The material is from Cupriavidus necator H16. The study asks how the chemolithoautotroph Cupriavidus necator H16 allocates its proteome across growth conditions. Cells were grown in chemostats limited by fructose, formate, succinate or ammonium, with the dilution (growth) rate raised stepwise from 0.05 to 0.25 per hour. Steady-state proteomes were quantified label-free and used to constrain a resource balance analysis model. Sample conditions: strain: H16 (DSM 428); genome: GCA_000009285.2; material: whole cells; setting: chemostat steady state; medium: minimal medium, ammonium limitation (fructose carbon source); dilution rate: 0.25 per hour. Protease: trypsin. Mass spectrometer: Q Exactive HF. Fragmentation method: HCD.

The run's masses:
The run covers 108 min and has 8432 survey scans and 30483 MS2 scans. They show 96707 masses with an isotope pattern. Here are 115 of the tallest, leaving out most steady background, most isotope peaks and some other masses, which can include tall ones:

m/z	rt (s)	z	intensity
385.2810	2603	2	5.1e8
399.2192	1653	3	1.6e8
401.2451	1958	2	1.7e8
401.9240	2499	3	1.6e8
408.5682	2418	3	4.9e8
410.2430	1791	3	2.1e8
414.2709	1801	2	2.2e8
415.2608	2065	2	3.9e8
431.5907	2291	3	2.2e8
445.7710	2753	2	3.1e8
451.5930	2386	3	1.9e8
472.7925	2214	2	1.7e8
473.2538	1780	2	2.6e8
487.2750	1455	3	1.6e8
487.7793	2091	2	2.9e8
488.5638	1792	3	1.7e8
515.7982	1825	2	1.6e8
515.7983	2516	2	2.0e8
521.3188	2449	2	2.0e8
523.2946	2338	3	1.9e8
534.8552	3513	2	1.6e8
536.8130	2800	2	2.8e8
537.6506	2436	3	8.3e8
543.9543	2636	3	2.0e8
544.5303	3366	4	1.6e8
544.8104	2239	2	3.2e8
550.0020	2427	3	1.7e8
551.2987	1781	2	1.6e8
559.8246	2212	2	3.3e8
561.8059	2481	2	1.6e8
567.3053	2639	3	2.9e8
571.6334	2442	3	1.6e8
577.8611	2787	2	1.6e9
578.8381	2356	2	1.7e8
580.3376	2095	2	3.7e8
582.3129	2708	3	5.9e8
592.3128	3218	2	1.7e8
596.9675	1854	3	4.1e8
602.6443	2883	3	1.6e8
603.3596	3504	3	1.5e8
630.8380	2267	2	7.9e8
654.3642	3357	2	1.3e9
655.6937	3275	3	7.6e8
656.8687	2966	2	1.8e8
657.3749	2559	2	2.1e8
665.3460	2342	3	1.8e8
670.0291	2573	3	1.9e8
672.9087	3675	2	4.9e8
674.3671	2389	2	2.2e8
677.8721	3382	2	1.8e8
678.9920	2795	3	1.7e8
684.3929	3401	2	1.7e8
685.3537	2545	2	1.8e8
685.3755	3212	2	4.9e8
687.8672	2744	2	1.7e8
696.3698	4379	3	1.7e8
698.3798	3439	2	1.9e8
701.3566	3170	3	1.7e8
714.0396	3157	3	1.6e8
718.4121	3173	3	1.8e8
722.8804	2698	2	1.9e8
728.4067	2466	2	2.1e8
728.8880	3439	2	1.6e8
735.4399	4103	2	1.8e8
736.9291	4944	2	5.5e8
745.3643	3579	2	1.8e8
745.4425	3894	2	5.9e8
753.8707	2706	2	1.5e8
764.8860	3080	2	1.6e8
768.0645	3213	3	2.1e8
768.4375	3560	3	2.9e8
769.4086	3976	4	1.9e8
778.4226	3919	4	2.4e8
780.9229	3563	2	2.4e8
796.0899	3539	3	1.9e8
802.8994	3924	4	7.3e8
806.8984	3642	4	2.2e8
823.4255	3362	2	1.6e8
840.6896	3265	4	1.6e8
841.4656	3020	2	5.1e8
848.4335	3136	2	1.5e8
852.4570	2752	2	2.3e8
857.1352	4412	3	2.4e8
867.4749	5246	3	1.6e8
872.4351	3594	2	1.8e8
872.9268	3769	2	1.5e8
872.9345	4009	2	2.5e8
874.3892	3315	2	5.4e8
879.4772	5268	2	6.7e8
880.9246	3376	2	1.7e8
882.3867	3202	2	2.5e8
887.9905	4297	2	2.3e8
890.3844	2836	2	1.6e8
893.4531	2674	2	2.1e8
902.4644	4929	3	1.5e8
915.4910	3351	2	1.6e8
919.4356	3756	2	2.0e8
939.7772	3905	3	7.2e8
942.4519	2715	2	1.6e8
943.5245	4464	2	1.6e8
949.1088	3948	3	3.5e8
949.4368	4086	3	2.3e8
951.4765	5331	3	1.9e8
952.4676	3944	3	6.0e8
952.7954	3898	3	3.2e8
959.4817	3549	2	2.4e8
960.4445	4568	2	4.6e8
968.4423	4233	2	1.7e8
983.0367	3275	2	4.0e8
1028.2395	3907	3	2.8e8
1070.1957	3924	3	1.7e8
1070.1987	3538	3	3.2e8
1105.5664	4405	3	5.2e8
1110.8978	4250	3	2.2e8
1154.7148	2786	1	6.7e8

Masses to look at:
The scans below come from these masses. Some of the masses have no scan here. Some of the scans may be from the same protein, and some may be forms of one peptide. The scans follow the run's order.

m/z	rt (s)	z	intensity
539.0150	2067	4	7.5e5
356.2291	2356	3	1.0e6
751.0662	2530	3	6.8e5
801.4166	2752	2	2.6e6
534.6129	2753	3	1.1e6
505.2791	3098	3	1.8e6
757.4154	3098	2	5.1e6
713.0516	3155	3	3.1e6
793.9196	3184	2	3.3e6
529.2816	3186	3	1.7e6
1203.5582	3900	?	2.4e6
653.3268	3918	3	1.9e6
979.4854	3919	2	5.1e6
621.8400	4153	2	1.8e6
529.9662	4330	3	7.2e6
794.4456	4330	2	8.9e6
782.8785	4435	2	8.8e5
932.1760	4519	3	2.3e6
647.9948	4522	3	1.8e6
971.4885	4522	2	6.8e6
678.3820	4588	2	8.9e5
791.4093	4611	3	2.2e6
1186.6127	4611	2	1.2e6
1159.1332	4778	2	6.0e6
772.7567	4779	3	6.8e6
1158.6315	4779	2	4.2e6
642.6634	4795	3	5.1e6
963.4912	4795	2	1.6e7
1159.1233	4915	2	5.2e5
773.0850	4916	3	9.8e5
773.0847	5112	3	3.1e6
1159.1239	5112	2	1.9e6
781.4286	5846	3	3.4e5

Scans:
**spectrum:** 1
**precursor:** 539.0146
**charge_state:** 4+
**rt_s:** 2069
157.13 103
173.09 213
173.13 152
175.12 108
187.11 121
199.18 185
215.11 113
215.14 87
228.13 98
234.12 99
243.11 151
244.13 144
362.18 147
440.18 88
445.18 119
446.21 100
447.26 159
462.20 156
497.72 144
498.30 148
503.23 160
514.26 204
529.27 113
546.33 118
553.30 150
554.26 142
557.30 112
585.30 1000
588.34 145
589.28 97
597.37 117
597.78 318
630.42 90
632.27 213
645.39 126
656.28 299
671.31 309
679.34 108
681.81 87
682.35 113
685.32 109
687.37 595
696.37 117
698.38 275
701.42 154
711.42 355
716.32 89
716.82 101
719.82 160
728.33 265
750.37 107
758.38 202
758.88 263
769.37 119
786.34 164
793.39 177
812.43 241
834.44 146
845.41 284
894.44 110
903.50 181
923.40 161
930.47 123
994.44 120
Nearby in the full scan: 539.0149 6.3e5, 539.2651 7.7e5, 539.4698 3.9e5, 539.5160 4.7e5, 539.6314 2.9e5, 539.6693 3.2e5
Suggested sequence: N(deam)RIEAINFSLAHDDGQSHK - probable
Protein: Putative phosphoenolpyruvate synthase regulatory protein (H16_A2039, Q0KA32)
Matched peaks: 462.20 -> y(8)²⁺, 497.72 -> y(9)²⁺, 514.26 -> b(4), 554.26 -> y(10)²⁺, 557.30 -> a(5), 585.30 -> b(5), 597.78 -> y(11)²⁺, 671.31 -> y(6), 698.38 -> b(6), 719.82 -> y(13)-NH3²⁺, 728.33 -> y(13)²⁺, 786.34 -> y(7), 812.43 -> b(7), 923.40 -> y(8), 994.44 -> y(9)

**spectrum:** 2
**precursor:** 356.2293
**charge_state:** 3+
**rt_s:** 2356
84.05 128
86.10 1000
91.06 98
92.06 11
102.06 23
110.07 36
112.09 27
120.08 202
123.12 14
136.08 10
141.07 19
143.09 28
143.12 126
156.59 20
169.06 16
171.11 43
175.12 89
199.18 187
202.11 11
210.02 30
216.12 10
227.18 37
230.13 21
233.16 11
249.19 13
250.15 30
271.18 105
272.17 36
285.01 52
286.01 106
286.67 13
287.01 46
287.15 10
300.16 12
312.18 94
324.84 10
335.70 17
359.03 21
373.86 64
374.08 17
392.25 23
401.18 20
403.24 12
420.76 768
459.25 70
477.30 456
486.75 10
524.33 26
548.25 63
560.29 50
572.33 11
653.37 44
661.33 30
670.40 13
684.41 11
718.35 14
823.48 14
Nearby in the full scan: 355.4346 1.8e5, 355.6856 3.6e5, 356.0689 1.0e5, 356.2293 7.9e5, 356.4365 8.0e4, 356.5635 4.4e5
Suggested sequence: LLGLELRPR - confident
Protein: Uncharacterized protein (H16_A1355, Q0KBX8)
Matched peaks: 84.05 -> imm(E-H2O), 86.10 -> imm(L/I), 102.06 -> imm(E), 112.09 -> imm(R-NH3), 143.12 -> int LG-CO, 171.11 -> int LG, 175.12 -> y(1), 199.18 -> a(2), 227.18 -> b(2), 271.18 -> y(4)²⁺, 272.17 -> y(2), 300.16 -> int GLE, 335.70 -> y(5)²⁺, 392.25 -> y(6)²⁺, 420.76 -> y(7)²⁺, 477.30 -> y(8)²⁺, 524.33 -> y(4)-NH3, 653.37 -> y(5)-NH3, 670.40 -> y(5), 823.48 -> y(7)-NH3

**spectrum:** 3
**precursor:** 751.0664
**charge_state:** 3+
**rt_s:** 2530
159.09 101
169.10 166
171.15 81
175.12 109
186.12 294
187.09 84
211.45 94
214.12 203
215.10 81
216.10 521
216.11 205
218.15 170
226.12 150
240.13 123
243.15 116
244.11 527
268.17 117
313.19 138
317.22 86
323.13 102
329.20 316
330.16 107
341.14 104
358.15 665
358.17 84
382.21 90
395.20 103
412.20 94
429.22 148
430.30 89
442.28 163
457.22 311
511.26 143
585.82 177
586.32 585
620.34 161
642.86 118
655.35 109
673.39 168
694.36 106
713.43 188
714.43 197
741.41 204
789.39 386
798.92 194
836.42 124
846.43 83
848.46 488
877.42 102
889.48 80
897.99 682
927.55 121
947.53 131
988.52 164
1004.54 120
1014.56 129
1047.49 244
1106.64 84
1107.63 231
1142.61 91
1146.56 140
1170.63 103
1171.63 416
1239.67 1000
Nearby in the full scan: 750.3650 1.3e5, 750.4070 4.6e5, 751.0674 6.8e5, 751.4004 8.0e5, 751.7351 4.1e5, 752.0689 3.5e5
Suggested sequence: GWNVVVDNKPGAGGNIGADIVAK - probable
Protein: Probable extra-cytoplasmic solute receptor (H16_A3285, Q0K6L2)
Matched peaks: 159.09 -> imm(W), 186.12 -> int NV-CO, 214.12 -> int NV, 215.10 -> int VD, 216.11 -> a(2), 218.15 -> y(2), 226.12 -> int PGA, 243.15 -> int NK, 244.11 -> b(2), 313.19 -> int NVV, 317.22 -> y(3), 330.16 -> a(3), 358.15 -> b(3), 358.17 -> int DNK, 429.22 -> a(4), 430.30 -> y(4), 457.22 -> b(4), 620.34 -> y(14)²⁺, 655.35 -> b(6), 673.39 -> y(7), 741.41 -> y(16)²⁺, 798.92 -> y(17)²⁺, 848.46 -> y(18)²⁺, 889.48 -> y(19)-NH3²⁺, 897.99 -> y(19)²⁺, 947.53 -> y(20)²⁺, 1004.54 -> y(21)²⁺, 1014.56 -> y(11), 1142.61 -> y(13), 1239.67 -> y(14)

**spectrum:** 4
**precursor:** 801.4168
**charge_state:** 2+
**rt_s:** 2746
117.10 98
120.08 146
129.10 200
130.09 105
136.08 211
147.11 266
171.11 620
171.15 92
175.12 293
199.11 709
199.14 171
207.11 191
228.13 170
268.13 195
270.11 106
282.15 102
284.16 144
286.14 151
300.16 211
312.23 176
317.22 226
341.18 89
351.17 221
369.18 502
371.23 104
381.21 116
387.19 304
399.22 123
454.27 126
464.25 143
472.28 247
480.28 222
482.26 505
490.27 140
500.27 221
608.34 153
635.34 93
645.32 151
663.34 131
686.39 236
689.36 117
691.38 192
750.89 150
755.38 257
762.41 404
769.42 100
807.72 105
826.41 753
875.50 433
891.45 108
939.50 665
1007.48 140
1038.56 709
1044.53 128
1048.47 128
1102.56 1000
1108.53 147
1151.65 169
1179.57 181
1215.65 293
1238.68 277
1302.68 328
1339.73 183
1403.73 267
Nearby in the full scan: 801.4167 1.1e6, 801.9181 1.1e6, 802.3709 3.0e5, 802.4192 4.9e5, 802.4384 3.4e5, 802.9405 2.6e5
Suggested sequence: TPTSLYLAM(ox)QYGLK - confident
Protein: Putative phosphoenolpyruvate synthase regulatory protein (H16_A2039, Q0KA32)
Matched peaks: 129.10 -> y(1)-H2O, 130.09 -> y(1)-NH3, 136.08 -> imm(Y), 147.11 -> y(1), 171.11 -> a(2), 199.11 -> b(2), 268.13 -> int PTS-H2O, 282.15 -> b(3)-H2O, 286.14 -> int PTS, 300.16 -> b(3), 317.22 -> y(3), 369.18 -> b(4)-H2O, 387.19 -> b(4), 399.22 -> int PTSL, 472.28 -> a(5), 480.28 -> y(4), 482.26 -> b(5)-H2O, 500.27 -> b(5), 608.34 -> y(5), 635.34 -> a(6), 645.32 -> b(6)-H2O, 663.34 -> b(6), 691.38 -> y(6)-CH4SO, 750.89 -> y(13)²⁺, 755.38 -> y(6), 762.41 -> y(7)-CH4SO, 769.42 -> precursor-CH4SO²⁺, 826.41 -> y(7), 875.50 -> y(8)-CH4SO, 939.50 -> y(8), 1038.56 -> y(9)-CH4SO, 1102.56 -> y(9), 1151.65 -> y(10)-CH4SO, 1215.65 -> y(10), 1238.68 -> y(11)-CH4SO, 1302.68 -> y(11), 1339.73 -> y(12)-CH4SO, 1403.73 -> y(12)

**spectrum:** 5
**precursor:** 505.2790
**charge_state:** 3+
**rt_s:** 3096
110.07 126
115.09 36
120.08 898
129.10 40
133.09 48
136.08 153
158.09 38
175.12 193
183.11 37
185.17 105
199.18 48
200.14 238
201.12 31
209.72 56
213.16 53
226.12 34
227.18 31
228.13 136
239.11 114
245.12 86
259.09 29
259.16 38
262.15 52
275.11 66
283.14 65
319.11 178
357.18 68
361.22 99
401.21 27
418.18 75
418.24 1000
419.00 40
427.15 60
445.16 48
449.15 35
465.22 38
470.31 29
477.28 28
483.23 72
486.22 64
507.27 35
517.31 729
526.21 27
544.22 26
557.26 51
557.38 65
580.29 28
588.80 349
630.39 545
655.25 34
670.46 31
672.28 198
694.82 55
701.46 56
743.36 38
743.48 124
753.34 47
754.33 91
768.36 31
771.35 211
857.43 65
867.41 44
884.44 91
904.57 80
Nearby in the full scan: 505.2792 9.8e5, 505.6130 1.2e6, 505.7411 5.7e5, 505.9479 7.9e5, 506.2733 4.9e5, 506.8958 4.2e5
Suggested sequence: NLEEADVILVGVSR - confident
Protein: Putative phosphoenolpyruvate synthase regulatory protein (H16_A2039, Q0KA32)
Matched peaks: 158.09 -> y(1)-NH3, 175.12 -> y(1), 185.17 -> int VI-CO, 199.18 -> int IL-CO, 200.14 -> a(2), 213.16 -> int VI, 227.18 -> int IL, 228.13 -> b(2), 245.12 -> y(2)-NH3, 259.09 -> int EE, 259.16 -> y(5)²⁺, 262.15 -> y(2), 357.18 -> b(3), 361.22 -> y(3), 401.21 -> y(4)-NH3, 418.24 -> y(4), 445.16 -> int EEAD, 486.22 -> b(4), 517.31 -> y(5), 557.26 -> b(5), 630.39 -> y(6), 655.25 -> b(6)-NH3, 672.28 -> b(6), 743.36 -> a(7), 743.48 -> y(7), 753.34 -> b(7)-H2O, 754.33 -> b(7)-NH3, 771.35 -> b(7), 867.41 -> b(8)-NH3, 884.44 -> b(8)

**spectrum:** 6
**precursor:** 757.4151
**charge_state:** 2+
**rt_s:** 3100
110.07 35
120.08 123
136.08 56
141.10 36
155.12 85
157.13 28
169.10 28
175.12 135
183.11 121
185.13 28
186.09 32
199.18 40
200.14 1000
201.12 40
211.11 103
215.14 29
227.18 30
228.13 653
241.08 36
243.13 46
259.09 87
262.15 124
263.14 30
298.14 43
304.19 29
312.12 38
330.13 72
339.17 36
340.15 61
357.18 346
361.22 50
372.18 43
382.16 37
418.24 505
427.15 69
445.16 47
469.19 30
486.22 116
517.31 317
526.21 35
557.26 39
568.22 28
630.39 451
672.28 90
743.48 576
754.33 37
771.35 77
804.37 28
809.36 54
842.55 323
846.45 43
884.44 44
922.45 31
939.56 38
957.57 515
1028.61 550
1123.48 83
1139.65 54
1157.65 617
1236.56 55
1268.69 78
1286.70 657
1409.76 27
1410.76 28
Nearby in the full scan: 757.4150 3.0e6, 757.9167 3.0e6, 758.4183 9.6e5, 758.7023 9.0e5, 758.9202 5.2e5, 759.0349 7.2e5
The same neutral mass as scan 5, in a different charge state and at about the same time. Shared peaks include that scan's b(8), y(1), y(2), y(3), y(4), y(5), y(6) and y(7).
Suggested sequence: NLEEADVILVGVSR - confident
Protein: Putative phosphoenolpyruvate synthase regulatory protein (H16_A2039, Q0KA32)
Matched peaks: 175.12 -> y(1), 199.18 -> int IL-CO, 200.14 -> a(2), 211.11 -> b(2)-NH3, 215.14 -> int LE-CO, 227.18 -> int IL, 228.13 -> b(2), 241.08 -> int EE-H2O, 243.13 -> int LE, 259.09 -> int EE, 262.15 -> y(2), 312.12 -> int EEA-H2O, 330.13 -> int EEA, 339.17 -> b(3)-H2O, 340.15 -> b(3)-NH3, 357.18 -> b(3), 361.22 -> y(3), 372.18 -> int LEE, 418.24 -> y(4), 445.16 -> int EEAD, 469.19 -> b(4)-NH3, 486.22 -> b(4), 517.31 -> y(5), 557.26 -> b(5), 630.39 -> y(6), 672.28 -> b(6), 743.48 -> y(7), 754.33 -> b(7)-NH3, 771.35 -> b(7), 842.55 -> y(8), 884.44 -> b(8), 939.56 -> y(9)-H2O, 957.57 -> y(9), 1028.61 -> y(10), 1139.65 -> y(11)-H2O, 1157.65 -> y(11), 1268.69 -> y(12)-H2O, 1286.70 -> y(12)

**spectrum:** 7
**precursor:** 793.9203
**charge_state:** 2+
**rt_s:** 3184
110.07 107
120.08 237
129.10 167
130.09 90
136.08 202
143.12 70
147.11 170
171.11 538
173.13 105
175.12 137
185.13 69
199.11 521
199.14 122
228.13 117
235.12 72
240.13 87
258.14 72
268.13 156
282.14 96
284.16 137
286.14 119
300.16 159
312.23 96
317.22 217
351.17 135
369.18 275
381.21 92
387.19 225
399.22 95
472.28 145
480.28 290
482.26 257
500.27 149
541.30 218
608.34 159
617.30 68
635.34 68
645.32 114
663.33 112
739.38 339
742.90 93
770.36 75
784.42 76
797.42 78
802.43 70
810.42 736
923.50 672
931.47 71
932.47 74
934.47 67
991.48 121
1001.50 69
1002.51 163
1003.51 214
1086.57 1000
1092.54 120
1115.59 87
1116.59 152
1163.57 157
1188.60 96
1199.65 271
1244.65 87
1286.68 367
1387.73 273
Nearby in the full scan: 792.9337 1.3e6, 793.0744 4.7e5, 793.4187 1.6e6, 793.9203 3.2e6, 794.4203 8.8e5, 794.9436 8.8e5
Suggested sequence: TPTSLYLAMQYGLK at M+1 - confident
Protein: Putative phosphoenolpyruvate synthase regulatory protein (H16_A2039, Q0KA32)
Matched peaks: 129.10 -> y(1)-H2O, 130.09 -> y(1)-NH3, 136.08 -> imm(Y), 147.11 -> y(1), 171.11 -> a(2), 185.13 -> int LA, 199.11 -> b(2), 268.13 -> int PTS-H2O, 282.14 -> b(3)-H2O, 286.14 -> int PTS, 300.16 -> b(3), 317.22 -> y(3), 369.18 -> b(4)-H2O, 387.19 -> b(4), 399.22 -> int PTSL, 472.28 -> a(5), 480.28 -> y(4), 482.26 -> b(5)-H2O, 500.27 -> b(5), 608.34 -> y(5), 635.34 -> a(6), 645.32 -> b(6)-H2O, 663.33 -> b(6), 739.38 -> y(6), 742.90 -> y(13)²⁺, 784.42 -> precursor-H2O²⁺, 810.42 -> y(7), 923.50 -> y(8), 1086.57 -> y(9), 1199.65 -> y(10), 1286.68 -> y(11), 1387.73 -> y(12)

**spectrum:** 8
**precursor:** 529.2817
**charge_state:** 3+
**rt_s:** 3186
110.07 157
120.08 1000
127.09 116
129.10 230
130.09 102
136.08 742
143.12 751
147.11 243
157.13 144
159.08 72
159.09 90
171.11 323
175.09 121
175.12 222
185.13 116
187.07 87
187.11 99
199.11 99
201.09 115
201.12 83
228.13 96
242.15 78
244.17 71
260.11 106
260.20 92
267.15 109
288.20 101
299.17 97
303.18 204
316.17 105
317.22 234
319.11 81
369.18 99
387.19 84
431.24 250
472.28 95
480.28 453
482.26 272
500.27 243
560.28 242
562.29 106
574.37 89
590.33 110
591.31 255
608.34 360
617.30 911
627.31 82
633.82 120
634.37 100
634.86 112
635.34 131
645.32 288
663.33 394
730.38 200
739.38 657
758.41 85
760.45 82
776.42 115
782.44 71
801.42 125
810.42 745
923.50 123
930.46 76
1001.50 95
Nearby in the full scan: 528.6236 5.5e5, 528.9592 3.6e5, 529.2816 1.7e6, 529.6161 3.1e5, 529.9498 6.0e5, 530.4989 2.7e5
Against scan 4, the neutral mass is about 16.00 Da lighter. Recurring here: scan 4's b(2), b(4), b(5), b(6), y(1), y(3), y(4) and y(5). Moved by the same mass: that scan's y(6) to 739.38, y(7) to 810.42, y(8) to 923.50.
Suggested sequence: TPTSLYLAMQYGLK - confident
Protein: Putative phosphoenolpyruvate synthase regulatory protein (H16_A2039, Q0KA32)
Matched peaks: 129.10 -> y(1)-H2O, 130.09 -> y(1)-NH3, 136.08 -> imm(Y), 147.11 -> y(1), 157.13 -> int LA-CO, 171.11 -> a(2), 185.13 -> int LA, 199.11 -> b(2), 201.12 -> int SL, 260.11 -> int MQ, 260.20 -> y(2), 316.17 -> int LAM, 317.22 -> y(3), 369.18 -> b(4)-H2O, 387.19 -> b(4), 472.28 -> a(5), 480.28 -> y(4), 482.26 -> b(5)-H2O, 500.27 -> b(5), 562.29 -> int PTSLY, 591.31 -> y(5)-NH3, 608.34 -> y(5), 635.34 -> a(6), 645.32 -> b(6)-H2O, 663.33 -> b(6), 739.38 -> y(6), 758.41 -> b(7)-H2O, 776.42 -> b(7), 810.42 -> y(7), 923.50 -> y(8)

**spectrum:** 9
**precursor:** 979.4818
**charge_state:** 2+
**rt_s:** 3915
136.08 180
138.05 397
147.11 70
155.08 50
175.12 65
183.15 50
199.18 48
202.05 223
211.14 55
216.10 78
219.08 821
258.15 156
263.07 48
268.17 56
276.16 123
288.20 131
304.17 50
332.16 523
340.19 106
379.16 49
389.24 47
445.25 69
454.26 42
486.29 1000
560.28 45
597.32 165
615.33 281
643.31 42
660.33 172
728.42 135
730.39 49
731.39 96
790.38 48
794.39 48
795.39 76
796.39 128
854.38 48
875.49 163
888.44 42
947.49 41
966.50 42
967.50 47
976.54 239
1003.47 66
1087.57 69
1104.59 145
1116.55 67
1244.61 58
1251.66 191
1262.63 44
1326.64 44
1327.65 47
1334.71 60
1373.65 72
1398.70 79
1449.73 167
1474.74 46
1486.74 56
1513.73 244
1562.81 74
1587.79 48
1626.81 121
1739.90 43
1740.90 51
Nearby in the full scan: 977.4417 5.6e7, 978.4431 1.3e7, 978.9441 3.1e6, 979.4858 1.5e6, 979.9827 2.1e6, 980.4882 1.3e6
Suggested sequence: AM(ox)ILDM(ox)FQTFIEPLEK - confident
Protein: Putative phosphoenolpyruvate synthase regulatory protein (H16_A2039, Q0KA32)
Matched peaks: 147.11 -> y(1), 155.08 -> b(2)-CH4SO, 183.15 -> int PL-CO, 211.14 -> int PL, 219.08 -> b(2), 258.15 -> y(2)-H2O, 263.07 -> int DM(ox), 268.17 -> b(3)-CH4SO, 276.16 -> y(2), 304.17 -> a(3), 332.16 -> b(3), 340.19 -> int IEP, 389.24 -> y(3), 445.25 -> b(4), 486.29 -> y(4), 560.28 -> b(5), 597.32 -> y(5)-H2O, 615.33 -> y(5), 643.31 -> b(6)-CH4SO, 728.42 -> y(6), 790.38 -> b(7)-CH4SO, 854.38 -> b(7), 875.49 -> y(7), 976.54 -> y(8), 1087.57 -> y(9)-NH3, 1104.59 -> y(9), 1251.66 -> y(10), 1334.71 -> y(11)-CH4SO, 1398.70 -> y(11), 1449.73 -> y(12)-CH4SO, 1513.73 -> y(12), 1562.81 -> y(13)-CH4SO, 1626.81 -> y(13), 1739.90 -> y(14), 1740.90 -> y(14) iso1

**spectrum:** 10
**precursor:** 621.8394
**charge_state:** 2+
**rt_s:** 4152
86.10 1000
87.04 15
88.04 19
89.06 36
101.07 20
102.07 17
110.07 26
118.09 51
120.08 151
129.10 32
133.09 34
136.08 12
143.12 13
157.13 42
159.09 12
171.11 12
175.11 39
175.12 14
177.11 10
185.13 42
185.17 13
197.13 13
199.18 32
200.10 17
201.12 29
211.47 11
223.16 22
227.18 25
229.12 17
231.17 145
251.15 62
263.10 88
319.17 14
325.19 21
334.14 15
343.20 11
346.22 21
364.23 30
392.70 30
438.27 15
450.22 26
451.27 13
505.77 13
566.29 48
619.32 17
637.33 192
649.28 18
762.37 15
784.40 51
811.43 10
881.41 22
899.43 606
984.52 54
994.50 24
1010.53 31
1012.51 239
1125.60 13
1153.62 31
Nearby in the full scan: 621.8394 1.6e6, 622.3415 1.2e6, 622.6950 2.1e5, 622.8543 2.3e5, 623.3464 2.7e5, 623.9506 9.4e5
Suggested sequence: HLLSDAFDLLV - confident
Protein: Uncharacterized protein (H16_A1355, Q0KBX8)
Matched peaks: 86.10 -> imm(L/I), 88.04 -> imm(D), 110.07 -> imm(H), 118.09 -> y(1), 120.08 -> imm(F), 199.18 -> int LL-CO, 201.12 -> int LS, 223.16 -> a(2), 227.18 -> int LL, 229.12 -> int DL, 231.17 -> y(2), 251.15 -> b(2), 263.10 -> int FD, 319.17 -> b(6)²⁺, 334.14 -> int DAF, 346.22 -> b(3)-H2O, 364.23 -> b(3), 392.70 -> b(7)²⁺, 450.22 -> b(8)²⁺, 451.27 -> b(4), 566.29 -> b(5), 619.32 -> b(6)-H2O, 637.33 -> b(6), 784.40 -> b(7), 881.41 -> b(8)-H2O, 899.43 -> b(8), 984.52 -> a(9), 994.50 -> b(9)-H2O, 1012.51 -> b(9), 1125.60 -> b(10)

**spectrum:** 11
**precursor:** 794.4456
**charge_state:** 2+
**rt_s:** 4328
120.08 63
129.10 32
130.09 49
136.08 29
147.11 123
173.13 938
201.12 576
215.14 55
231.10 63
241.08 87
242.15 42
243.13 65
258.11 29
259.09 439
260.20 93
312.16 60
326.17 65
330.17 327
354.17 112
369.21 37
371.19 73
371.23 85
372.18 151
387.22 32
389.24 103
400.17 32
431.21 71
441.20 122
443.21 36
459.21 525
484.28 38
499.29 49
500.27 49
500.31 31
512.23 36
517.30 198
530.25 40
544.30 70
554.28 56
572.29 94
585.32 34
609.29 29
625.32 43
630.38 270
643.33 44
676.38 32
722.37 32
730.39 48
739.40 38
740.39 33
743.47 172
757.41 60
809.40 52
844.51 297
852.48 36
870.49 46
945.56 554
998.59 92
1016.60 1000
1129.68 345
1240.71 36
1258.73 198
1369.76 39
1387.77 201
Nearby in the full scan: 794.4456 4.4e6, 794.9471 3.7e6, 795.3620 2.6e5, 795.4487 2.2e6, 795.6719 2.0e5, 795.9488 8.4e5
Suggested sequence: SIEEIATTILQEIK - confident
Protein: Putative phosphoenolpyruvate synthase regulatory protein (H16_A2039, Q0KA32)
Matched peaks: 129.10 -> y(1)-H2O, 130.09 -> y(1)-NH3, 147.11 -> y(1), 173.13 -> a(2), 201.12 -> b(2), 215.14 -> int TI, 231.10 -> int EE-CO, 241.08 -> int EE-H2O, 242.15 -> int LQ, 243.13 -> int IE, 258.11 -> int QE, 259.09 -> int EE, 260.20 -> y(2), 312.16 -> b(3)-H2O, 330.17 -> b(3), 354.17 -> int IEE-H2O, 371.19 -> int LQE, 371.23 -> y(3)-H2O, 372.18 -> int IEE, 387.22 -> int IATT, 389.24 -> y(3), 431.21 -> a(4), 441.20 -> b(4)-H2O, 443.21 -> int EEIA, 459.21 -> b(4), 484.28 -> int ILQE, 499.29 -> y(4)-H2O, 500.27 -> y(4)-NH3, 517.30 -> y(4), 544.30 -> a(5), 554.28 -> b(5)-H2O, 572.29 -> b(5), 625.32 -> b(6)-H2O, 630.38 -> y(5), 643.33 -> b(6), 743.47 -> y(6), 844.51 -> y(7), 945.56 -> y(8), 998.59 -> y(9)-H2O, 1016.60 -> y(9), 1129.68 -> y(10), 1240.71 -> y(11)-H2O, 1258.73 -> y(11), 1369.76 -> y(12)-H2O, 1387.77 -> y(12)

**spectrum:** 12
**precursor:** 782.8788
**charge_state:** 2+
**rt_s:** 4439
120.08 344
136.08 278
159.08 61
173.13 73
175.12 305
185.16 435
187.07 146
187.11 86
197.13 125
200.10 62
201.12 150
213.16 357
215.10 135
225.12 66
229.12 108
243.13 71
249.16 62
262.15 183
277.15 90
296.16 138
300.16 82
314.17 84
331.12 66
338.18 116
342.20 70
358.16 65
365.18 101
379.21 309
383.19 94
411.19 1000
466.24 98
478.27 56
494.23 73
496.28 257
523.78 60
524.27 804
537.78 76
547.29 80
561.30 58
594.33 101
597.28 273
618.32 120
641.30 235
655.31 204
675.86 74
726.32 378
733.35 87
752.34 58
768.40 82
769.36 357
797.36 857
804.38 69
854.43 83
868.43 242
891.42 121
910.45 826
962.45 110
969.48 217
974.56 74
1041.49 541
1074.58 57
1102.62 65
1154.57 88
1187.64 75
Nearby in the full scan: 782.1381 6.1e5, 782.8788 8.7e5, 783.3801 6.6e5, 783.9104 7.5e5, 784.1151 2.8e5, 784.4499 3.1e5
Suggested sequence: (pyro)-QIADLMLAEMQYR - confident
Protein: Protein CbxX, plasmid (cbxXP, Q04540)
Matched peaks: 136.08 -> imm(Y), 159.08 -> int AD-CO, 175.12 -> y(1), 187.07 -> int AD, 197.13 -> a(2), 201.12 -> int DL-CO, 225.12 -> b(2), 229.12 -> int DL, 296.16 -> b(3), 300.16 -> int IAD, 314.17 -> int LAE, 338.18 -> y(2), 383.19 -> a(4), 411.19 -> b(4), 466.24 -> y(3), 524.27 -> b(5), 597.28 -> y(4), 655.31 -> b(6), 726.32 -> y(5), 768.40 -> b(7), 797.36 -> y(6), 910.45 -> y(7), 1041.49 -> y(8), 1154.57 -> y(9)
Likely co-fragmented peptide: IVEPGTIDVSHGPILYLEDLTVQFDGFR [z=4] - 213.16 -> b(2), 342.20 -> b(3), 379.21 -> y(3), 494.23 -> y(4), 496.28 -> b(5), 641.30 -> y(5), 769.36 -> y(6), 868.43 -> y(7), 969.48 -> y(8)

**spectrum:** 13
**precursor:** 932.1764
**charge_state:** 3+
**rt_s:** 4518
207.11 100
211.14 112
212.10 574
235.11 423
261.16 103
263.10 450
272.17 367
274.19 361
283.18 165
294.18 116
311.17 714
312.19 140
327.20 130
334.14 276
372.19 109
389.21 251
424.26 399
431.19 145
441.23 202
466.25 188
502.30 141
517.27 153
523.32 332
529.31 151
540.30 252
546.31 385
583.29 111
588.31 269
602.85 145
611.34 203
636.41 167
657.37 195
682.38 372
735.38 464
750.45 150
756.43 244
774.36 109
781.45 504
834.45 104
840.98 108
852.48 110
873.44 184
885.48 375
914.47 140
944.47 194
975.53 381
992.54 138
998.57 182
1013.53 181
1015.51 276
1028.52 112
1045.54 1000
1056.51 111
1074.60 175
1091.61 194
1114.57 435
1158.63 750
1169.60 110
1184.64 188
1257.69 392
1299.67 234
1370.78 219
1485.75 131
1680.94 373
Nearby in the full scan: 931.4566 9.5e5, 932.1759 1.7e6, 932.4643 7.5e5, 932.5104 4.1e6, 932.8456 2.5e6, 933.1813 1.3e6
Suggested sequence: DFAPITEVAAVPNVLVLNPVFAQQNK - confident
Protein: Probable extra-cytoplasmic solute receptor (H16_A3285, Q0K6L2)
Matched peaks: 211.14 -> int PI, 212.10 -> int PN, 235.11 -> a(2), 261.16 -> y(2), 263.10 -> b(2), 294.18 -> int PIT-H2O, 311.17 -> int VPN, 312.19 -> int PIT, 327.20 -> int NVL, 334.14 -> b(3), 372.19 -> y(3)-NH3, 389.21 -> y(3), 424.26 -> int PNVL, 431.19 -> b(4), 441.23 -> int PITE, 466.25 -> y(8)²⁺, 517.27 -> y(4), 523.32 -> int PNVLV, 540.30 -> int PITEV, 588.31 -> y(5), 611.34 -> int PITEVA, 636.41 -> int PNVLVL, 735.38 -> y(6), 774.36 -> b(7), 834.45 -> y(7), 840.98 -> y(15)²⁺, 873.44 -> b(8), 914.47 -> y(8)-NH3, 944.47 -> b(9), 1015.51 -> b(10), 1028.52 -> y(9)-NH3, 1045.54 -> y(9), 1114.57 -> b(11), 1158.63 -> y(10), 1257.69 -> y(11), 1370.78 -> y(12), 1680.94 -> y(15)

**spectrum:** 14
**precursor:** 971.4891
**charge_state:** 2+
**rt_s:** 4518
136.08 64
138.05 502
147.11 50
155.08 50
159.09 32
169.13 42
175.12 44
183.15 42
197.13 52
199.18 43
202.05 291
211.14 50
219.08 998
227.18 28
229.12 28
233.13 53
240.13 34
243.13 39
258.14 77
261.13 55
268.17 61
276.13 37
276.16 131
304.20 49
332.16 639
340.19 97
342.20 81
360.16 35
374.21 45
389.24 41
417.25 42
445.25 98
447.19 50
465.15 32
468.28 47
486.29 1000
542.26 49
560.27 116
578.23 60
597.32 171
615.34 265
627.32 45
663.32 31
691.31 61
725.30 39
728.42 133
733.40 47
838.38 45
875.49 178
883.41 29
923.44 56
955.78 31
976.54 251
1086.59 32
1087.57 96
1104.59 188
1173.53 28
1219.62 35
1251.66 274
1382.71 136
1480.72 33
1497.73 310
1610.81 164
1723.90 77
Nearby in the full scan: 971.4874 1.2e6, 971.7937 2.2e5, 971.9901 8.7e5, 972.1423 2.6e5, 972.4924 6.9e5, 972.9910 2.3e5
Against scan 9, this peptide measures about 15.99 Da lighter. Recurring here: that scan's y(3), y(4), y(5), y(6), y(7), y(8), y(9) and y(10). Shifted by that mass: that scan's b(7) to 838.38, y(11) to 1382.71, y(12) to 1497.73, y(13) to 1610.81, y(14) to 1723.90.
Suggested sequence: AM(ox)ILDMFQTFIEPLEK - confident
Protein: Putative phosphoenolpyruvate synthase regulatory protein (H16_A2039, Q0KA32)
Matched peaks: 147.11 -> y(1), 155.08 -> b(2)-CH4SO, 183.15 -> int PL-CO, 199.18 -> int IL-CO, 211.14 -> int PL, 219.08 -> b(2), 227.18 -> int IL, 229.12 -> int LD, 233.13 -> int M(ox)I-CO, 243.13 -> int IE, 258.14 -> y(2)-H2O, 261.13 -> int M(ox)I, 268.17 -> b(3)-CH4SO, 276.13 -> int FQ, 276.16 -> y(2), 332.16 -> b(3), 340.19 -> int IEP, 342.20 -> int ILD, 360.16 -> int LDM, 374.21 -> int M(ox)IL, 389.24 -> y(3), 417.25 -> a(4), 445.25 -> b(4), 468.28 -> y(4)-H2O, 486.29 -> y(4), 542.26 -> b(5)-H2O, 560.27 -> b(5), 597.32 -> y(5)-H2O, 615.34 -> y(5), 627.32 -> b(6)-CH4SO, 663.32 -> a(6), 691.31 -> b(6), 728.42 -> y(6), 838.38 -> b(7), 875.49 -> y(7), 976.54 -> y(8), 1086.59 -> y(9)-H2O, 1087.57 -> y(9)-NH3, 1104.59 -> y(9), 1251.66 -> y(10), 1382.71 -> y(11), 1497.73 -> y(12), 1610.81 -> y(13), 1723.90 -> y(14)

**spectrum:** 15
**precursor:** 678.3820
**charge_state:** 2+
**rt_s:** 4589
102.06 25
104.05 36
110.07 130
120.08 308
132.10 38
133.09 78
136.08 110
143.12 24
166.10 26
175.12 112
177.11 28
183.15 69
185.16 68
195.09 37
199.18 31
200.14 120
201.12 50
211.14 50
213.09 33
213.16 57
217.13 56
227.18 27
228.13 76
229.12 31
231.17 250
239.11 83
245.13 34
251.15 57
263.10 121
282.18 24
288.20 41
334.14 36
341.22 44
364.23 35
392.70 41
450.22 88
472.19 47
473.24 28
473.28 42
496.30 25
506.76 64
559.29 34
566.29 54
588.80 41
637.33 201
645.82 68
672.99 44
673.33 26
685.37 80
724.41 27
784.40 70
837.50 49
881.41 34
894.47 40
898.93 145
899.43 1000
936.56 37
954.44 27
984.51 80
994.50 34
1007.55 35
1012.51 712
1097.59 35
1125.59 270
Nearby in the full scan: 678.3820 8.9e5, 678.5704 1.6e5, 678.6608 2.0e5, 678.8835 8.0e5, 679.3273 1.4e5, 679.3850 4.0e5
Compared with scan 10, this peptide measures about 113.09 Da heavier. Recurring here: that scan's b(5), b(6), b(7), b(7)²⁺, b(8), b(8)²⁺, b(9) and b(10). Moved by the same mass: that scan's y(1) to 231.17 (y(2) here).
Suggested sequence: HLLSDAFDLLVL - confident
Protein: Uncharacterized protein (H16_A1355, Q0KBX8)
Matched peaks: 110.07 -> imm(H), 120.08 -> imm(F), 132.10 -> y(1), 199.18 -> int LL-CO, 201.12 -> int LS, 213.16 -> y(2)-H2O, 227.18 -> int LL, 229.12 -> int DL, 231.17 -> y(2), 251.15 -> b(2), 263.10 -> int FD, 334.14 -> int DAF, 364.23 -> b(3), 392.70 -> b(7)²⁺, 450.22 -> b(8)²⁺, 506.76 -> b(9)²⁺, 566.29 -> b(5), 637.33 -> b(6), 784.40 -> b(7), 881.41 -> b(8)-H2O, 899.43 -> b(8), 984.51 -> a(9), 994.50 -> b(9)-H2O, 1012.51 -> b(9), 1097.59 -> a(10), 1125.59 -> b(10)

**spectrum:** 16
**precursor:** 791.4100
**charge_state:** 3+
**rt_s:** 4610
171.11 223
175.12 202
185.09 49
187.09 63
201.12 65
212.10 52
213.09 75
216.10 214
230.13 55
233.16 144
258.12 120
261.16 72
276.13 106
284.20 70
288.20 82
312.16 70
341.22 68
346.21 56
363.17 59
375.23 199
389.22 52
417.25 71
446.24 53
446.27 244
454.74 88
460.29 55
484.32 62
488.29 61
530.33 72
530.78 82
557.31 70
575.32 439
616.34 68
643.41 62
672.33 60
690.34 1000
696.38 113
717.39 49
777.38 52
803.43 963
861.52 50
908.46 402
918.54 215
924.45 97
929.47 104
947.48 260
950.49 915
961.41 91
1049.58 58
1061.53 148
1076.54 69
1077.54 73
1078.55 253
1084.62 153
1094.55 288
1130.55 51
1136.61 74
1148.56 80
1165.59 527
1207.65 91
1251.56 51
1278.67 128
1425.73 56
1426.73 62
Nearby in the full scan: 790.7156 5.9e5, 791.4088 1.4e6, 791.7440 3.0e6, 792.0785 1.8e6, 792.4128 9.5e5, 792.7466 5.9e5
Suggested sequence: AVLGFQTTEFLSQFLDEASLR - confident
Protein: IclR family transcriptional regulator (H16_A2154, Q0K9S0)
Matched peaks: 171.11 -> b(2), 175.12 -> y(1), 201.12 -> int LS, 216.10 -> int SQ, 233.16 -> int FL-CO, 261.16 -> int FL, 276.13 -> int FQ, 284.20 -> b(3), 288.20 -> y(2), 341.22 -> b(4), 363.17 -> int SQF, 375.23 -> y(3), 389.22 -> int QFL, 446.24 -> int LGFQ, 446.27 -> y(4), 460.29 -> a(5), 488.29 -> b(5), 530.78 -> y(9)-H2O²⁺, 557.31 -> y(5)-H2O, 575.32 -> y(5), 616.34 -> b(6), 672.33 -> y(6)-H2O, 690.34 -> y(6), 717.39 -> b(7), 803.43 -> y(7), 929.47 -> b(9)-H2O, 947.48 -> b(9), 950.49 -> y(8), 1061.53 -> y(9)-NH3, 1076.54 -> b(10)-H2O, 1077.54 -> b(10)-H2O iso1, 1078.55 -> y(9), 1094.55 -> b(10), 1148.56 -> y(10)-NH3, 1165.59 -> y(10), 1207.65 -> b(11), 1278.67 -> y(11), 1425.73 -> y(12), 1426.73 -> y(12) iso1

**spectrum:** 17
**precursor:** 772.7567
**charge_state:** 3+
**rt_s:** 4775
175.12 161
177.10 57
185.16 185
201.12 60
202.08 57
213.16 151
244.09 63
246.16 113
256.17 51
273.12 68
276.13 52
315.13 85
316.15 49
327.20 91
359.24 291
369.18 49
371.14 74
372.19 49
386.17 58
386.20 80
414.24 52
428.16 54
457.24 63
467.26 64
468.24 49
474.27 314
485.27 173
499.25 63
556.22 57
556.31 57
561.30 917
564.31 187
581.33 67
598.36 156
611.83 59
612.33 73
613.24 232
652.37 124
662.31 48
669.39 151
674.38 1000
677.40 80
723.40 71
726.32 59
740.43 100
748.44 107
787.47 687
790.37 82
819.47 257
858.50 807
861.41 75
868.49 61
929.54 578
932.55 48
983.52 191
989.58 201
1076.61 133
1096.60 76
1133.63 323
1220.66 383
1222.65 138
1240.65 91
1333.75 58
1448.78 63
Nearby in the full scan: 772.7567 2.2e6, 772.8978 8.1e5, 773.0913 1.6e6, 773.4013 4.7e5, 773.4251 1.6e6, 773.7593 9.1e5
Suggested sequence: VLNSALAAQDLSGFAALLSDIAR - confident
Protein: Uncharacterized protein (H16_A1355, Q0KBX8)
Matched peaks: 175.12 -> y(1), 185.16 -> a(2), 201.12 -> int LS, 202.08 -> int NS, 213.16 -> b(2), 244.09 -> int QD, 246.16 -> y(2), 256.17 -> int ALA, 273.12 -> int NSA, 276.13 -> int GFA, 315.13 -> int AQD, 316.15 -> int DLS, 327.20 -> b(3), 359.24 -> y(3), 386.17 -> int AAQD, 386.20 -> int LNSA, 414.24 -> b(4), 457.24 -> y(4)-NH3, 467.26 -> b(5)-H2O, 468.24 -> b(5)-NH3, 474.27 -> y(4), 485.27 -> b(5), 561.30 -> y(5), 581.33 -> b(6)-NH3, 598.36 -> b(6), 652.37 -> b(7)-NH3, 669.39 -> b(7), 674.38 -> y(6), 723.40 -> b(8)-NH3, 740.43 -> b(8), 787.47 -> y(7), 858.50 -> y(8), 868.49 -> b(9), 929.54 -> y(9), 983.52 -> b(10), 1076.61 -> y(10), 1096.60 -> b(11), 1133.63 -> y(11), 1220.66 -> y(12), 1222.65 -> b(13)-H2O, 1240.65 -> b(13), 1333.75 -> y(13), 1448.78 -> y(14)

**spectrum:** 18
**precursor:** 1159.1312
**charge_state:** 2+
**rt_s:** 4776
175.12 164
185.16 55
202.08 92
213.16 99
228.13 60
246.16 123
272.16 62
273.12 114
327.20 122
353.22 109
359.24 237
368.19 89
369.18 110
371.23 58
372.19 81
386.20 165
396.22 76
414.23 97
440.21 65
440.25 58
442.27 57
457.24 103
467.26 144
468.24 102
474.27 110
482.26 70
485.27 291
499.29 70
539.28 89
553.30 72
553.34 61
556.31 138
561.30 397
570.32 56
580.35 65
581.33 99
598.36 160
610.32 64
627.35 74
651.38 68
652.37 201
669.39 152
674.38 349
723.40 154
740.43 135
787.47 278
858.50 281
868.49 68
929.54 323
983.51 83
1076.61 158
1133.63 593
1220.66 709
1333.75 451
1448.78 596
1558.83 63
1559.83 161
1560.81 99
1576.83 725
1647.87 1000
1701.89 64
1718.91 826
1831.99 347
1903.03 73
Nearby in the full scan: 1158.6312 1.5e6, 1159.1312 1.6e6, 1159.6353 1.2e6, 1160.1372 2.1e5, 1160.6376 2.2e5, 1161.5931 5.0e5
Suggested sequence: VLNSALAAQDLSGFAALLSDIAR at M+1 - confident
Protein: Uncharacterized protein (H16_A1355, Q0KBX8)
Matched peaks: 175.12 -> y(1), 185.16 -> a(2), 202.08 -> int NS, 213.16 -> b(2), 228.13 -> int LN, 246.16 -> y(2), 272.16 -> int SAL, 273.12 -> int NSA, 327.20 -> b(3), 359.24 -> y(3), 386.20 -> int LNSA, 396.22 -> b(4)-H2O, 414.23 -> b(4), 457.24 -> y(4)-NH3, 467.26 -> b(5)-H2O, 468.24 -> b(5)-NH3, 474.27 -> y(4), 485.27 -> b(5), 561.30 -> y(5), 580.35 -> b(6)-H2O, 581.33 -> b(6)-NH3, 598.36 -> b(6), 651.38 -> b(7)-H2O, 652.37 -> b(7)-NH3, 669.39 -> b(7), 674.38 -> y(6), 723.40 -> b(8)-NH3, 740.43 -> b(8), 787.47 -> y(7), 858.50 -> y(8), 868.49 -> b(9), 929.54 -> y(9), 983.51 -> b(10), 1076.61 -> y(10), 1133.63 -> y(11), 1220.66 -> y(12), 1333.75 -> y(13), 1448.78 -> y(14), 1558.83 -> y(15)-H2O, 1559.83 -> y(15)-H2O iso1, 1576.83 -> y(15), 1647.87 -> y(16), 1701.89 -> y(17)-NH3, 1718.91 -> y(17), 1831.99 -> y(18), 1903.03 -> y(19)

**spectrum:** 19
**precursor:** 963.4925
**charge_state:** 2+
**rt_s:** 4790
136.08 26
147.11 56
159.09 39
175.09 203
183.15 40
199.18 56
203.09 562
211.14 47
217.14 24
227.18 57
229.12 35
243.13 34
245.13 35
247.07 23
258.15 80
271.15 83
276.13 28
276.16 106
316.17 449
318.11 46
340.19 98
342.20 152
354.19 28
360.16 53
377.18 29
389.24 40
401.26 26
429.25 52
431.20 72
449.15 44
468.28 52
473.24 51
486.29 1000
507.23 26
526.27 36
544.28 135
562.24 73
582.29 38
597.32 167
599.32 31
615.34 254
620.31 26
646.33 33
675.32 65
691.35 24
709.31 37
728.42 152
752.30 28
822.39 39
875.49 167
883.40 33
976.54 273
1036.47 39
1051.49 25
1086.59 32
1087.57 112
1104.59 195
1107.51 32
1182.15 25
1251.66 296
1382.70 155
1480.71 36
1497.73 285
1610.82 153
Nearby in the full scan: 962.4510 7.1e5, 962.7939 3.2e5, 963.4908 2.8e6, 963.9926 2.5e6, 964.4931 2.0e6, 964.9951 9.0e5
Relative to scan 14, this peptide measures about 15.99 Da lighter. The peaks in common include scan 14's y(6), y(7), y(8), y(9), y(10), y(11), y(12) and y(13). Shifted by that mass: that scan's b(2) to 203.09, b(3) to 316.17, b(4) to 429.25, b(5) to 544.28, b(6) to 675.32.
Suggested sequence: AMILDMFQTFIEPLEK - confident
Protein: Putative phosphoenolpyruvate synthase regulatory protein (H16_A2039, Q0KA32)
Matched peaks: 147.11 -> y(1), 175.09 -> a(2), 183.15 -> int PL-CO, 199.18 -> int IL-CO, 203.09 -> b(2), 211.14 -> int PL, 217.14 -> int MI-CO, 227.18 -> int IL, 229.12 -> int LD, 243.13 -> int IE, 245.13 -> int MI, 247.07 -> int DM, 258.15 -> y(2)-H2O, 276.13 -> int FQ, 276.16 -> y(2), 316.17 -> b(3), 340.19 -> int IEP, 342.20 -> int ILD, 360.16 -> int LDM, 377.18 -> int FQT, 389.24 -> y(3), 401.26 -> a(4), 429.25 -> b(4), 468.28 -> y(4)-H2O, 473.24 -> int MILD, 486.29 -> y(4), 507.23 -> int LDMF, 526.27 -> b(5)-H2O, 544.28 -> b(5), 597.32 -> y(5)-H2O, 615.34 -> y(5), 675.32 -> b(6), 728.42 -> y(6), 822.39 -> b(7), 875.49 -> y(7), 976.54 -> y(8), 1051.49 -> b(9), 1086.59 -> y(9)-H2O, 1087.57 -> y(9)-NH3, 1104.59 -> y(9), 1251.66 -> y(10), 1382.70 -> y(11), 1480.71 -> y(12)-NH3, 1497.73 -> y(12), 1610.82 -> y(13)

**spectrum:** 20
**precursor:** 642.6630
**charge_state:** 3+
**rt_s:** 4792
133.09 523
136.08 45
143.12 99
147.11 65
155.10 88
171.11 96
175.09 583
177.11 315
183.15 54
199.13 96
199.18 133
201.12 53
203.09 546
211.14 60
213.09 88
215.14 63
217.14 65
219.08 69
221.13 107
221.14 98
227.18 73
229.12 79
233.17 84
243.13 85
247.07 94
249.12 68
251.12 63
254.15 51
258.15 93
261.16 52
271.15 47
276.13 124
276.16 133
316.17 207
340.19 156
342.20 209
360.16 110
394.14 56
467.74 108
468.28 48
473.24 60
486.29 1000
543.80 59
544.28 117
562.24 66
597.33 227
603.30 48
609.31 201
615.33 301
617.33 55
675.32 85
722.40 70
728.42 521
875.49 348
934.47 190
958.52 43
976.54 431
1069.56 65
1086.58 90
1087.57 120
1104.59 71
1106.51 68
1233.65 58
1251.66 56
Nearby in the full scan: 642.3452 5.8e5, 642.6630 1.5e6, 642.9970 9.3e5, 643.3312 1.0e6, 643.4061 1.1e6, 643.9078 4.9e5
Same neutral mass as scan 19, in a different charge state and at about the same time. Shared peaks include that scan's y(2), y(4), y(5), y(6), y(7), y(8), y(9) and y(10).
Suggested sequence: AMILDMFQTFIEPLEK - confident
Protein: Putative phosphoenolpyruvate synthase regulatory protein (H16_A2039, Q0KA32)
Matched peaks: 147.11 -> y(1), 175.09 -> a(2), 183.15 -> int PL-CO, 199.18 -> int IL-CO, 201.12 -> int LD-CO, 203.09 -> b(2), 211.14 -> int PL, 215.14 -> int IE-CO, 219.08 -> int DM-CO, 221.13 -> int TF-CO, 227.18 -> int IL, 229.12 -> int LD, 233.17 -> int FI-CO, 243.13 -> int IE, 247.07 -> int DM, 249.12 -> int TF, 258.15 -> y(2)-H2O, 261.16 -> int FI, 276.13 -> int FQ, 276.16 -> y(2), 316.17 -> b(3), 340.19 -> int IEP, 342.20 -> int ILD, 360.16 -> int LDM, 394.14 -> int DMF, 468.28 -> y(4)-H2O, 473.24 -> int MILD, 486.29 -> y(4), 543.80 -> y(9)-H2O²⁺, 544.28 -> b(5), 597.33 -> y(5)-H2O, 615.33 -> y(5), 617.33 -> y(10)-H2O²⁺, 675.32 -> b(6), 728.42 -> y(6), 875.49 -> y(7), 958.52 -> y(8)-H2O, 976.54 -> y(8), 1086.58 -> y(9)-H2O, 1087.57 -> y(9)-NH3, 1104.59 -> y(9), 1233.65 -> y(10)-H2O, 1251.66 -> y(10)

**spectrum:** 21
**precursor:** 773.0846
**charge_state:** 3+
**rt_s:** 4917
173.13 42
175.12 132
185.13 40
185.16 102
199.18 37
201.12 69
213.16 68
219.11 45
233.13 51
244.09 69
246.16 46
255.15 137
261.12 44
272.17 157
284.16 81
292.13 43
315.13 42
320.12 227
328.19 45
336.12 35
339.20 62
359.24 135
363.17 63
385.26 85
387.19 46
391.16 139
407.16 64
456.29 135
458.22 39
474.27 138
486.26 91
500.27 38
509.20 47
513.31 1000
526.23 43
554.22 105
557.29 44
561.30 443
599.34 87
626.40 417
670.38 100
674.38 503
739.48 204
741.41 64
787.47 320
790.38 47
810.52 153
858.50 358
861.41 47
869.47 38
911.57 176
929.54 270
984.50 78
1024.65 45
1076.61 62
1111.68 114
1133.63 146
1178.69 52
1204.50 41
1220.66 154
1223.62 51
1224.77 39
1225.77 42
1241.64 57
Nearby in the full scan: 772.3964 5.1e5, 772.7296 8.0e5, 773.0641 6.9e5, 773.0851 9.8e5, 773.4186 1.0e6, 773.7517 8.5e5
Against scan 17, this peptide measures about 0.98 Da heavier. Shared peaks include scan 17's y(5), y(6), y(7), y(8), y(9), y(10), y(11) and y(12). Moved by the same mass: scan 17's b(3) to 328.19, b(5) to 486.26, b(6) to 599.34, b(7) to 670.38, b(8) to 741.41.
Suggested sequence: VLN(deam)SALAAQDLSGFAALLSDIAR - confident
Protein: Uncharacterized protein (H16_A1355, Q0KBX8)
Matched peaks: 173.13 -> int LS-CO, 175.12 -> y(1), 185.13 -> int AL, 185.16 -> a(2), 201.12 -> int LS, 213.16 -> b(2), 219.11 -> int FA, 244.09 -> int QD, 246.16 -> y(2), 292.13 -> int SGF, 315.13 -> int AQD, 328.19 -> b(3), 359.24 -> y(3), 363.17 -> int SGFA, 387.19 -> int LN(deam)SA, 474.27 -> y(4), 486.26 -> b(5), 561.30 -> y(5), 599.34 -> b(6), 670.38 -> b(7), 674.38 -> y(6), 741.41 -> b(8), 787.47 -> y(7), 858.50 -> y(8), 869.47 -> b(9), 929.54 -> y(9), 984.50 -> b(10), 1076.61 -> y(10), 1133.63 -> y(11), 1220.66 -> y(12), 1223.62 -> b(13)-H2O, 1241.64 -> b(13)

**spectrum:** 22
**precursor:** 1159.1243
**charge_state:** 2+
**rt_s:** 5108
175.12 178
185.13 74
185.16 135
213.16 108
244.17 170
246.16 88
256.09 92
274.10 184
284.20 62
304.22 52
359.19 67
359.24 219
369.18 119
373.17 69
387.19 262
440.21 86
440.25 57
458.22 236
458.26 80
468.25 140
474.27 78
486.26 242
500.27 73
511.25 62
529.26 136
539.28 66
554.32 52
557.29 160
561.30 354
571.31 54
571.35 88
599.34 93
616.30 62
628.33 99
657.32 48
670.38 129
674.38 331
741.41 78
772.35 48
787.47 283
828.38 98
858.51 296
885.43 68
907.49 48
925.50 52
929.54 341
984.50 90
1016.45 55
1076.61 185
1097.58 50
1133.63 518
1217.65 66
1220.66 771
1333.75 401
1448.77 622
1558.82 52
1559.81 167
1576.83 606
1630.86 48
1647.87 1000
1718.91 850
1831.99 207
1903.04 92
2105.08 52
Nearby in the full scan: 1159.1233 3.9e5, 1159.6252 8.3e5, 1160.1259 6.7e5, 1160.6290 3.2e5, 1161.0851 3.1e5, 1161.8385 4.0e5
The same neutral mass as scan 21, at another charge, but 3 min later. The peaks in common include that scan's y(5), y(6), y(7), y(8), y(9), y(10), y(11) and y(12).
Suggested sequence: VLN(deam)SALAAQDLSGFAALLSDIAR - probable
Protein: Uncharacterized protein (H16_A1355, Q0KBX8)
Matched peaks: 175.12 -> y(1), 185.13 -> int AL, 185.16 -> a(2), 213.16 -> b(2), 246.16 -> y(2), 256.09 -> int N(deam)SA-H2O, 274.10 -> int N(deam)SA, 359.24 -> y(3), 373.17 -> int DLSG, 387.19 -> int LN(deam)SA, 458.26 -> a(5), 468.25 -> b(5)-H2O, 474.27 -> y(4), 486.26 -> b(5), 561.30 -> y(5), 599.34 -> b(6), 670.38 -> b(7), 674.38 -> y(6), 741.41 -> b(8), 787.47 -> y(7), 858.51 -> y(8), 907.49 -> y(18)-H2O²⁺, 929.54 -> y(9), 984.50 -> b(10), 1076.61 -> y(10), 1097.58 -> b(11), 1133.63 -> y(11), 1220.66 -> y(12), 1333.75 -> y(13), 1448.77 -> y(14), 1558.82 -> y(15)-H2O, 1559.81 -> y(15)-NH3, 1576.83 -> y(15), 1647.87 -> y(16), 1718.91 -> y(17), 1831.99 -> y(18), 1903.04 -> y(19), 2105.08 -> y(21)

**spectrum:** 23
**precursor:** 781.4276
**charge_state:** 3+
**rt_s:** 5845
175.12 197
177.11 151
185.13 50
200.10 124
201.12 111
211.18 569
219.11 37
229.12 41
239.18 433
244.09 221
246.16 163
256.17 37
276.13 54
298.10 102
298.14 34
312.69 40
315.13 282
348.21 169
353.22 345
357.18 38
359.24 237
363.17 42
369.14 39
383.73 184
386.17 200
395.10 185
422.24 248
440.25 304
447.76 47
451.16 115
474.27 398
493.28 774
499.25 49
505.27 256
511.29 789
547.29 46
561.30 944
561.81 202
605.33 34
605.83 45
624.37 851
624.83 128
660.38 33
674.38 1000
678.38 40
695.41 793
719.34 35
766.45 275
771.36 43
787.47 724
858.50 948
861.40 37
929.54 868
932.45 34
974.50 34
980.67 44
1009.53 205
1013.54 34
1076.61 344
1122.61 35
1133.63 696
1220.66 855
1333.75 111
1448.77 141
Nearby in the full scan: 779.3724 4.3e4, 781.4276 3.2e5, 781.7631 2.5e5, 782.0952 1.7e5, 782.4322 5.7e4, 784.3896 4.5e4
Against scan 17, this peptide measures about 26.01 Da heavier. Shared peaks include that scan's y(7), y(8), y(9), y(10), y(11), y(12), y(13) and y(14). Moved by the same mass: scan 17's b(2) to 239.18, b(3) to 353.22, b(4) to 440.25, b(5) to 511.29, b(6) to 624.37.
Suggested sequence: (+26)-VLNSALAAQDLSGFAALLSDIAR - likely
Protein: Uncharacterized protein (H16_A1355, Q0KBX8), if the peptide is right
Matched peaks: 175.12 -> y(1), 185.13 -> int AL, 200.10 -> int AQ, 201.12 -> int LS, 211.18 -> a(2), 219.11 -> int FA, 229.12 -> int DL, 239.18 -> b(2), 244.09 -> int QD, 246.16 -> y(2), 256.17 -> int ALA, 276.13 -> int GFA, 315.13 -> int AQD, 353.22 -> b(3), 357.18 -> int QDL, 359.24 -> y(3), 363.17 -> int SGFA, 386.17 -> int AAQD, 422.24 -> b(4)-H2O, 440.25 -> b(4), 474.27 -> y(4), 493.28 -> b(5)-H2O, 511.29 -> b(5), 561.30 -> y(5), 624.37 -> b(6), 674.38 -> y(6), 678.38 -> b(7)-NH3, 695.41 -> b(7), 766.45 -> b(8), 787.47 -> y(7), 858.50 -> y(8), 929.54 -> y(9), 1009.53 -> b(10), 1076.61 -> y(10), 1122.61 -> b(11), 1133.63 -> y(11), 1220.66 -> y(12), 1333.75 -> y(13), 1448.77 -> y(14)

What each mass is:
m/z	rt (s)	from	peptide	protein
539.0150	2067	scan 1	N(deam)RIEAINFSLAHDDGQSHK	H16_A2039
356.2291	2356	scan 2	LLGLELRPR	Uncharacterized protein (Q0KBX8)
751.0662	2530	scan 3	GWNVVVDNKPGAGGNIGADIVAK	Probable extra-cytoplasmic solute receptor (Q0K6L2)
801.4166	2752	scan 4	TPTSLYLAM(ox)QYGLK	H16_A2039
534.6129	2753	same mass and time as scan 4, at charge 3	TPTSLYLAM(ox)QYGLK	H16_A2039
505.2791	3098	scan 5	NLEEADVILVGVSR	H16_A2039
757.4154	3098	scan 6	NLEEADVILVGVSR	H16_A2039
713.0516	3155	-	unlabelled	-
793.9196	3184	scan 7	TPTSLYLAMQYGLK at M+1	H16_A2039
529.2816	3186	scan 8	TPTSLYLAMQYGLK	H16_A2039
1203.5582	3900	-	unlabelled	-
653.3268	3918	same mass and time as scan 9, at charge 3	AM(ox)ILDM(ox)FQTFIEPLEK	H16_A2039
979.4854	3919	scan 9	AM(ox)ILDM(ox)FQTFIEPLEK	H16_A2039
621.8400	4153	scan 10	HLLSDAFDLLV	Uncharacterized protein (Q0KBX8)
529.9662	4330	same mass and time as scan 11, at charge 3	SIEEIATTILQEIK	H16_A2039
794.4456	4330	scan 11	SIEEIATTILQEIK	H16_A2039
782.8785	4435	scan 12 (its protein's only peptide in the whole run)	(pyro)-QIADLMLAEMQYR	cbxXP (rests on one peptide)
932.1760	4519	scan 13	DFAPITEVAAVPNVLVLNPVFAQQNK	Probable extra-cytoplasmic solute receptor (Q0K6L2)
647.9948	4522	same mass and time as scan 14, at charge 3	AM(ox)ILDMFQTFIEPLEK	H16_A2039
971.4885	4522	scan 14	AM(ox)ILDMFQTFIEPLEK	H16_A2039
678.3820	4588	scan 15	HLLSDAFDLLVL	Uncharacterized protein (Q0KBX8)
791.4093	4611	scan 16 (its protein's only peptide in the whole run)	AVLGFQTTEFLSQFLDEASLR	IclR family transcriptional regulator (Q0K9S0) (rests on one peptide)
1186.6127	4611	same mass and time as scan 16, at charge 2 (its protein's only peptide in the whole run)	AVLGFQTTEFLSQFLDEASLR	IclR family transcriptional regulator (Q0K9S0) (rests on one peptide)
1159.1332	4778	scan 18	VLNSALAAQDLSGFAALLSDIAR at M+1	Uncharacterized protein (Q0KBX8)
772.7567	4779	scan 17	VLNSALAAQDLSGFAALLSDIAR	Uncharacterized protein (Q0KBX8)
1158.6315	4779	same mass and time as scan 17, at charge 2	VLNSALAAQDLSGFAALLSDIAR	Uncharacterized protein (Q0KBX8)
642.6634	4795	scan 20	AMILDMFQTFIEPLEK	H16_A2039
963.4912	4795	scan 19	AMILDMFQTFIEPLEK	H16_A2039
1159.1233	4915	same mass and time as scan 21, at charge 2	VLN(deam)SALAAQDLSGFAALLSDIAR	Uncharacterized protein (Q0KBX8)
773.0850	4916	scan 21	VLN(deam)SALAAQDLSGFAALLSDIAR	Uncharacterized protein (Q0KBX8)
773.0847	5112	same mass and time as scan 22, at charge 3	VLN(deam)SALAAQDLSGFAALLSDIAR	Uncharacterized protein (Q0KBX8)
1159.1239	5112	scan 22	VLN(deam)SALAAQDLSGFAALLSDIAR	Uncharacterized protein (Q0KBX8)
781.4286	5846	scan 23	(+26)-VLNSALAAQDLSGFAALLSDIAR (uncertain)	Uncharacterized protein (Q0KBX8), if the peptide is right

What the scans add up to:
- Scans 1, 4, 5, 6, 7, 8, 9, 11, 14, 19 and 20: 5 peptides of Putative phosphoenolpyruvate synthase regulatory protein (H16_A2039, Q0KA32). These scans cover residues 79-94, 118-150, 154-167 and 248-261 of its 267 residues.
- Scans 2, 10, 15, 17, 18, 21 and 22: 4 peptides of Uncharacterized protein (H16_A1355, Q0KBX8). These scans cover residues 30-52 and 80-99 of its 119 residues. Scan 23 may belong here too.
- Scans 3 and 13: 2 peptides of Probable extra-cytoplasmic solute receptor (H16_A3285, Q0K6L2). These scans cover residues 64-86 and 119-144 of its 333 residues.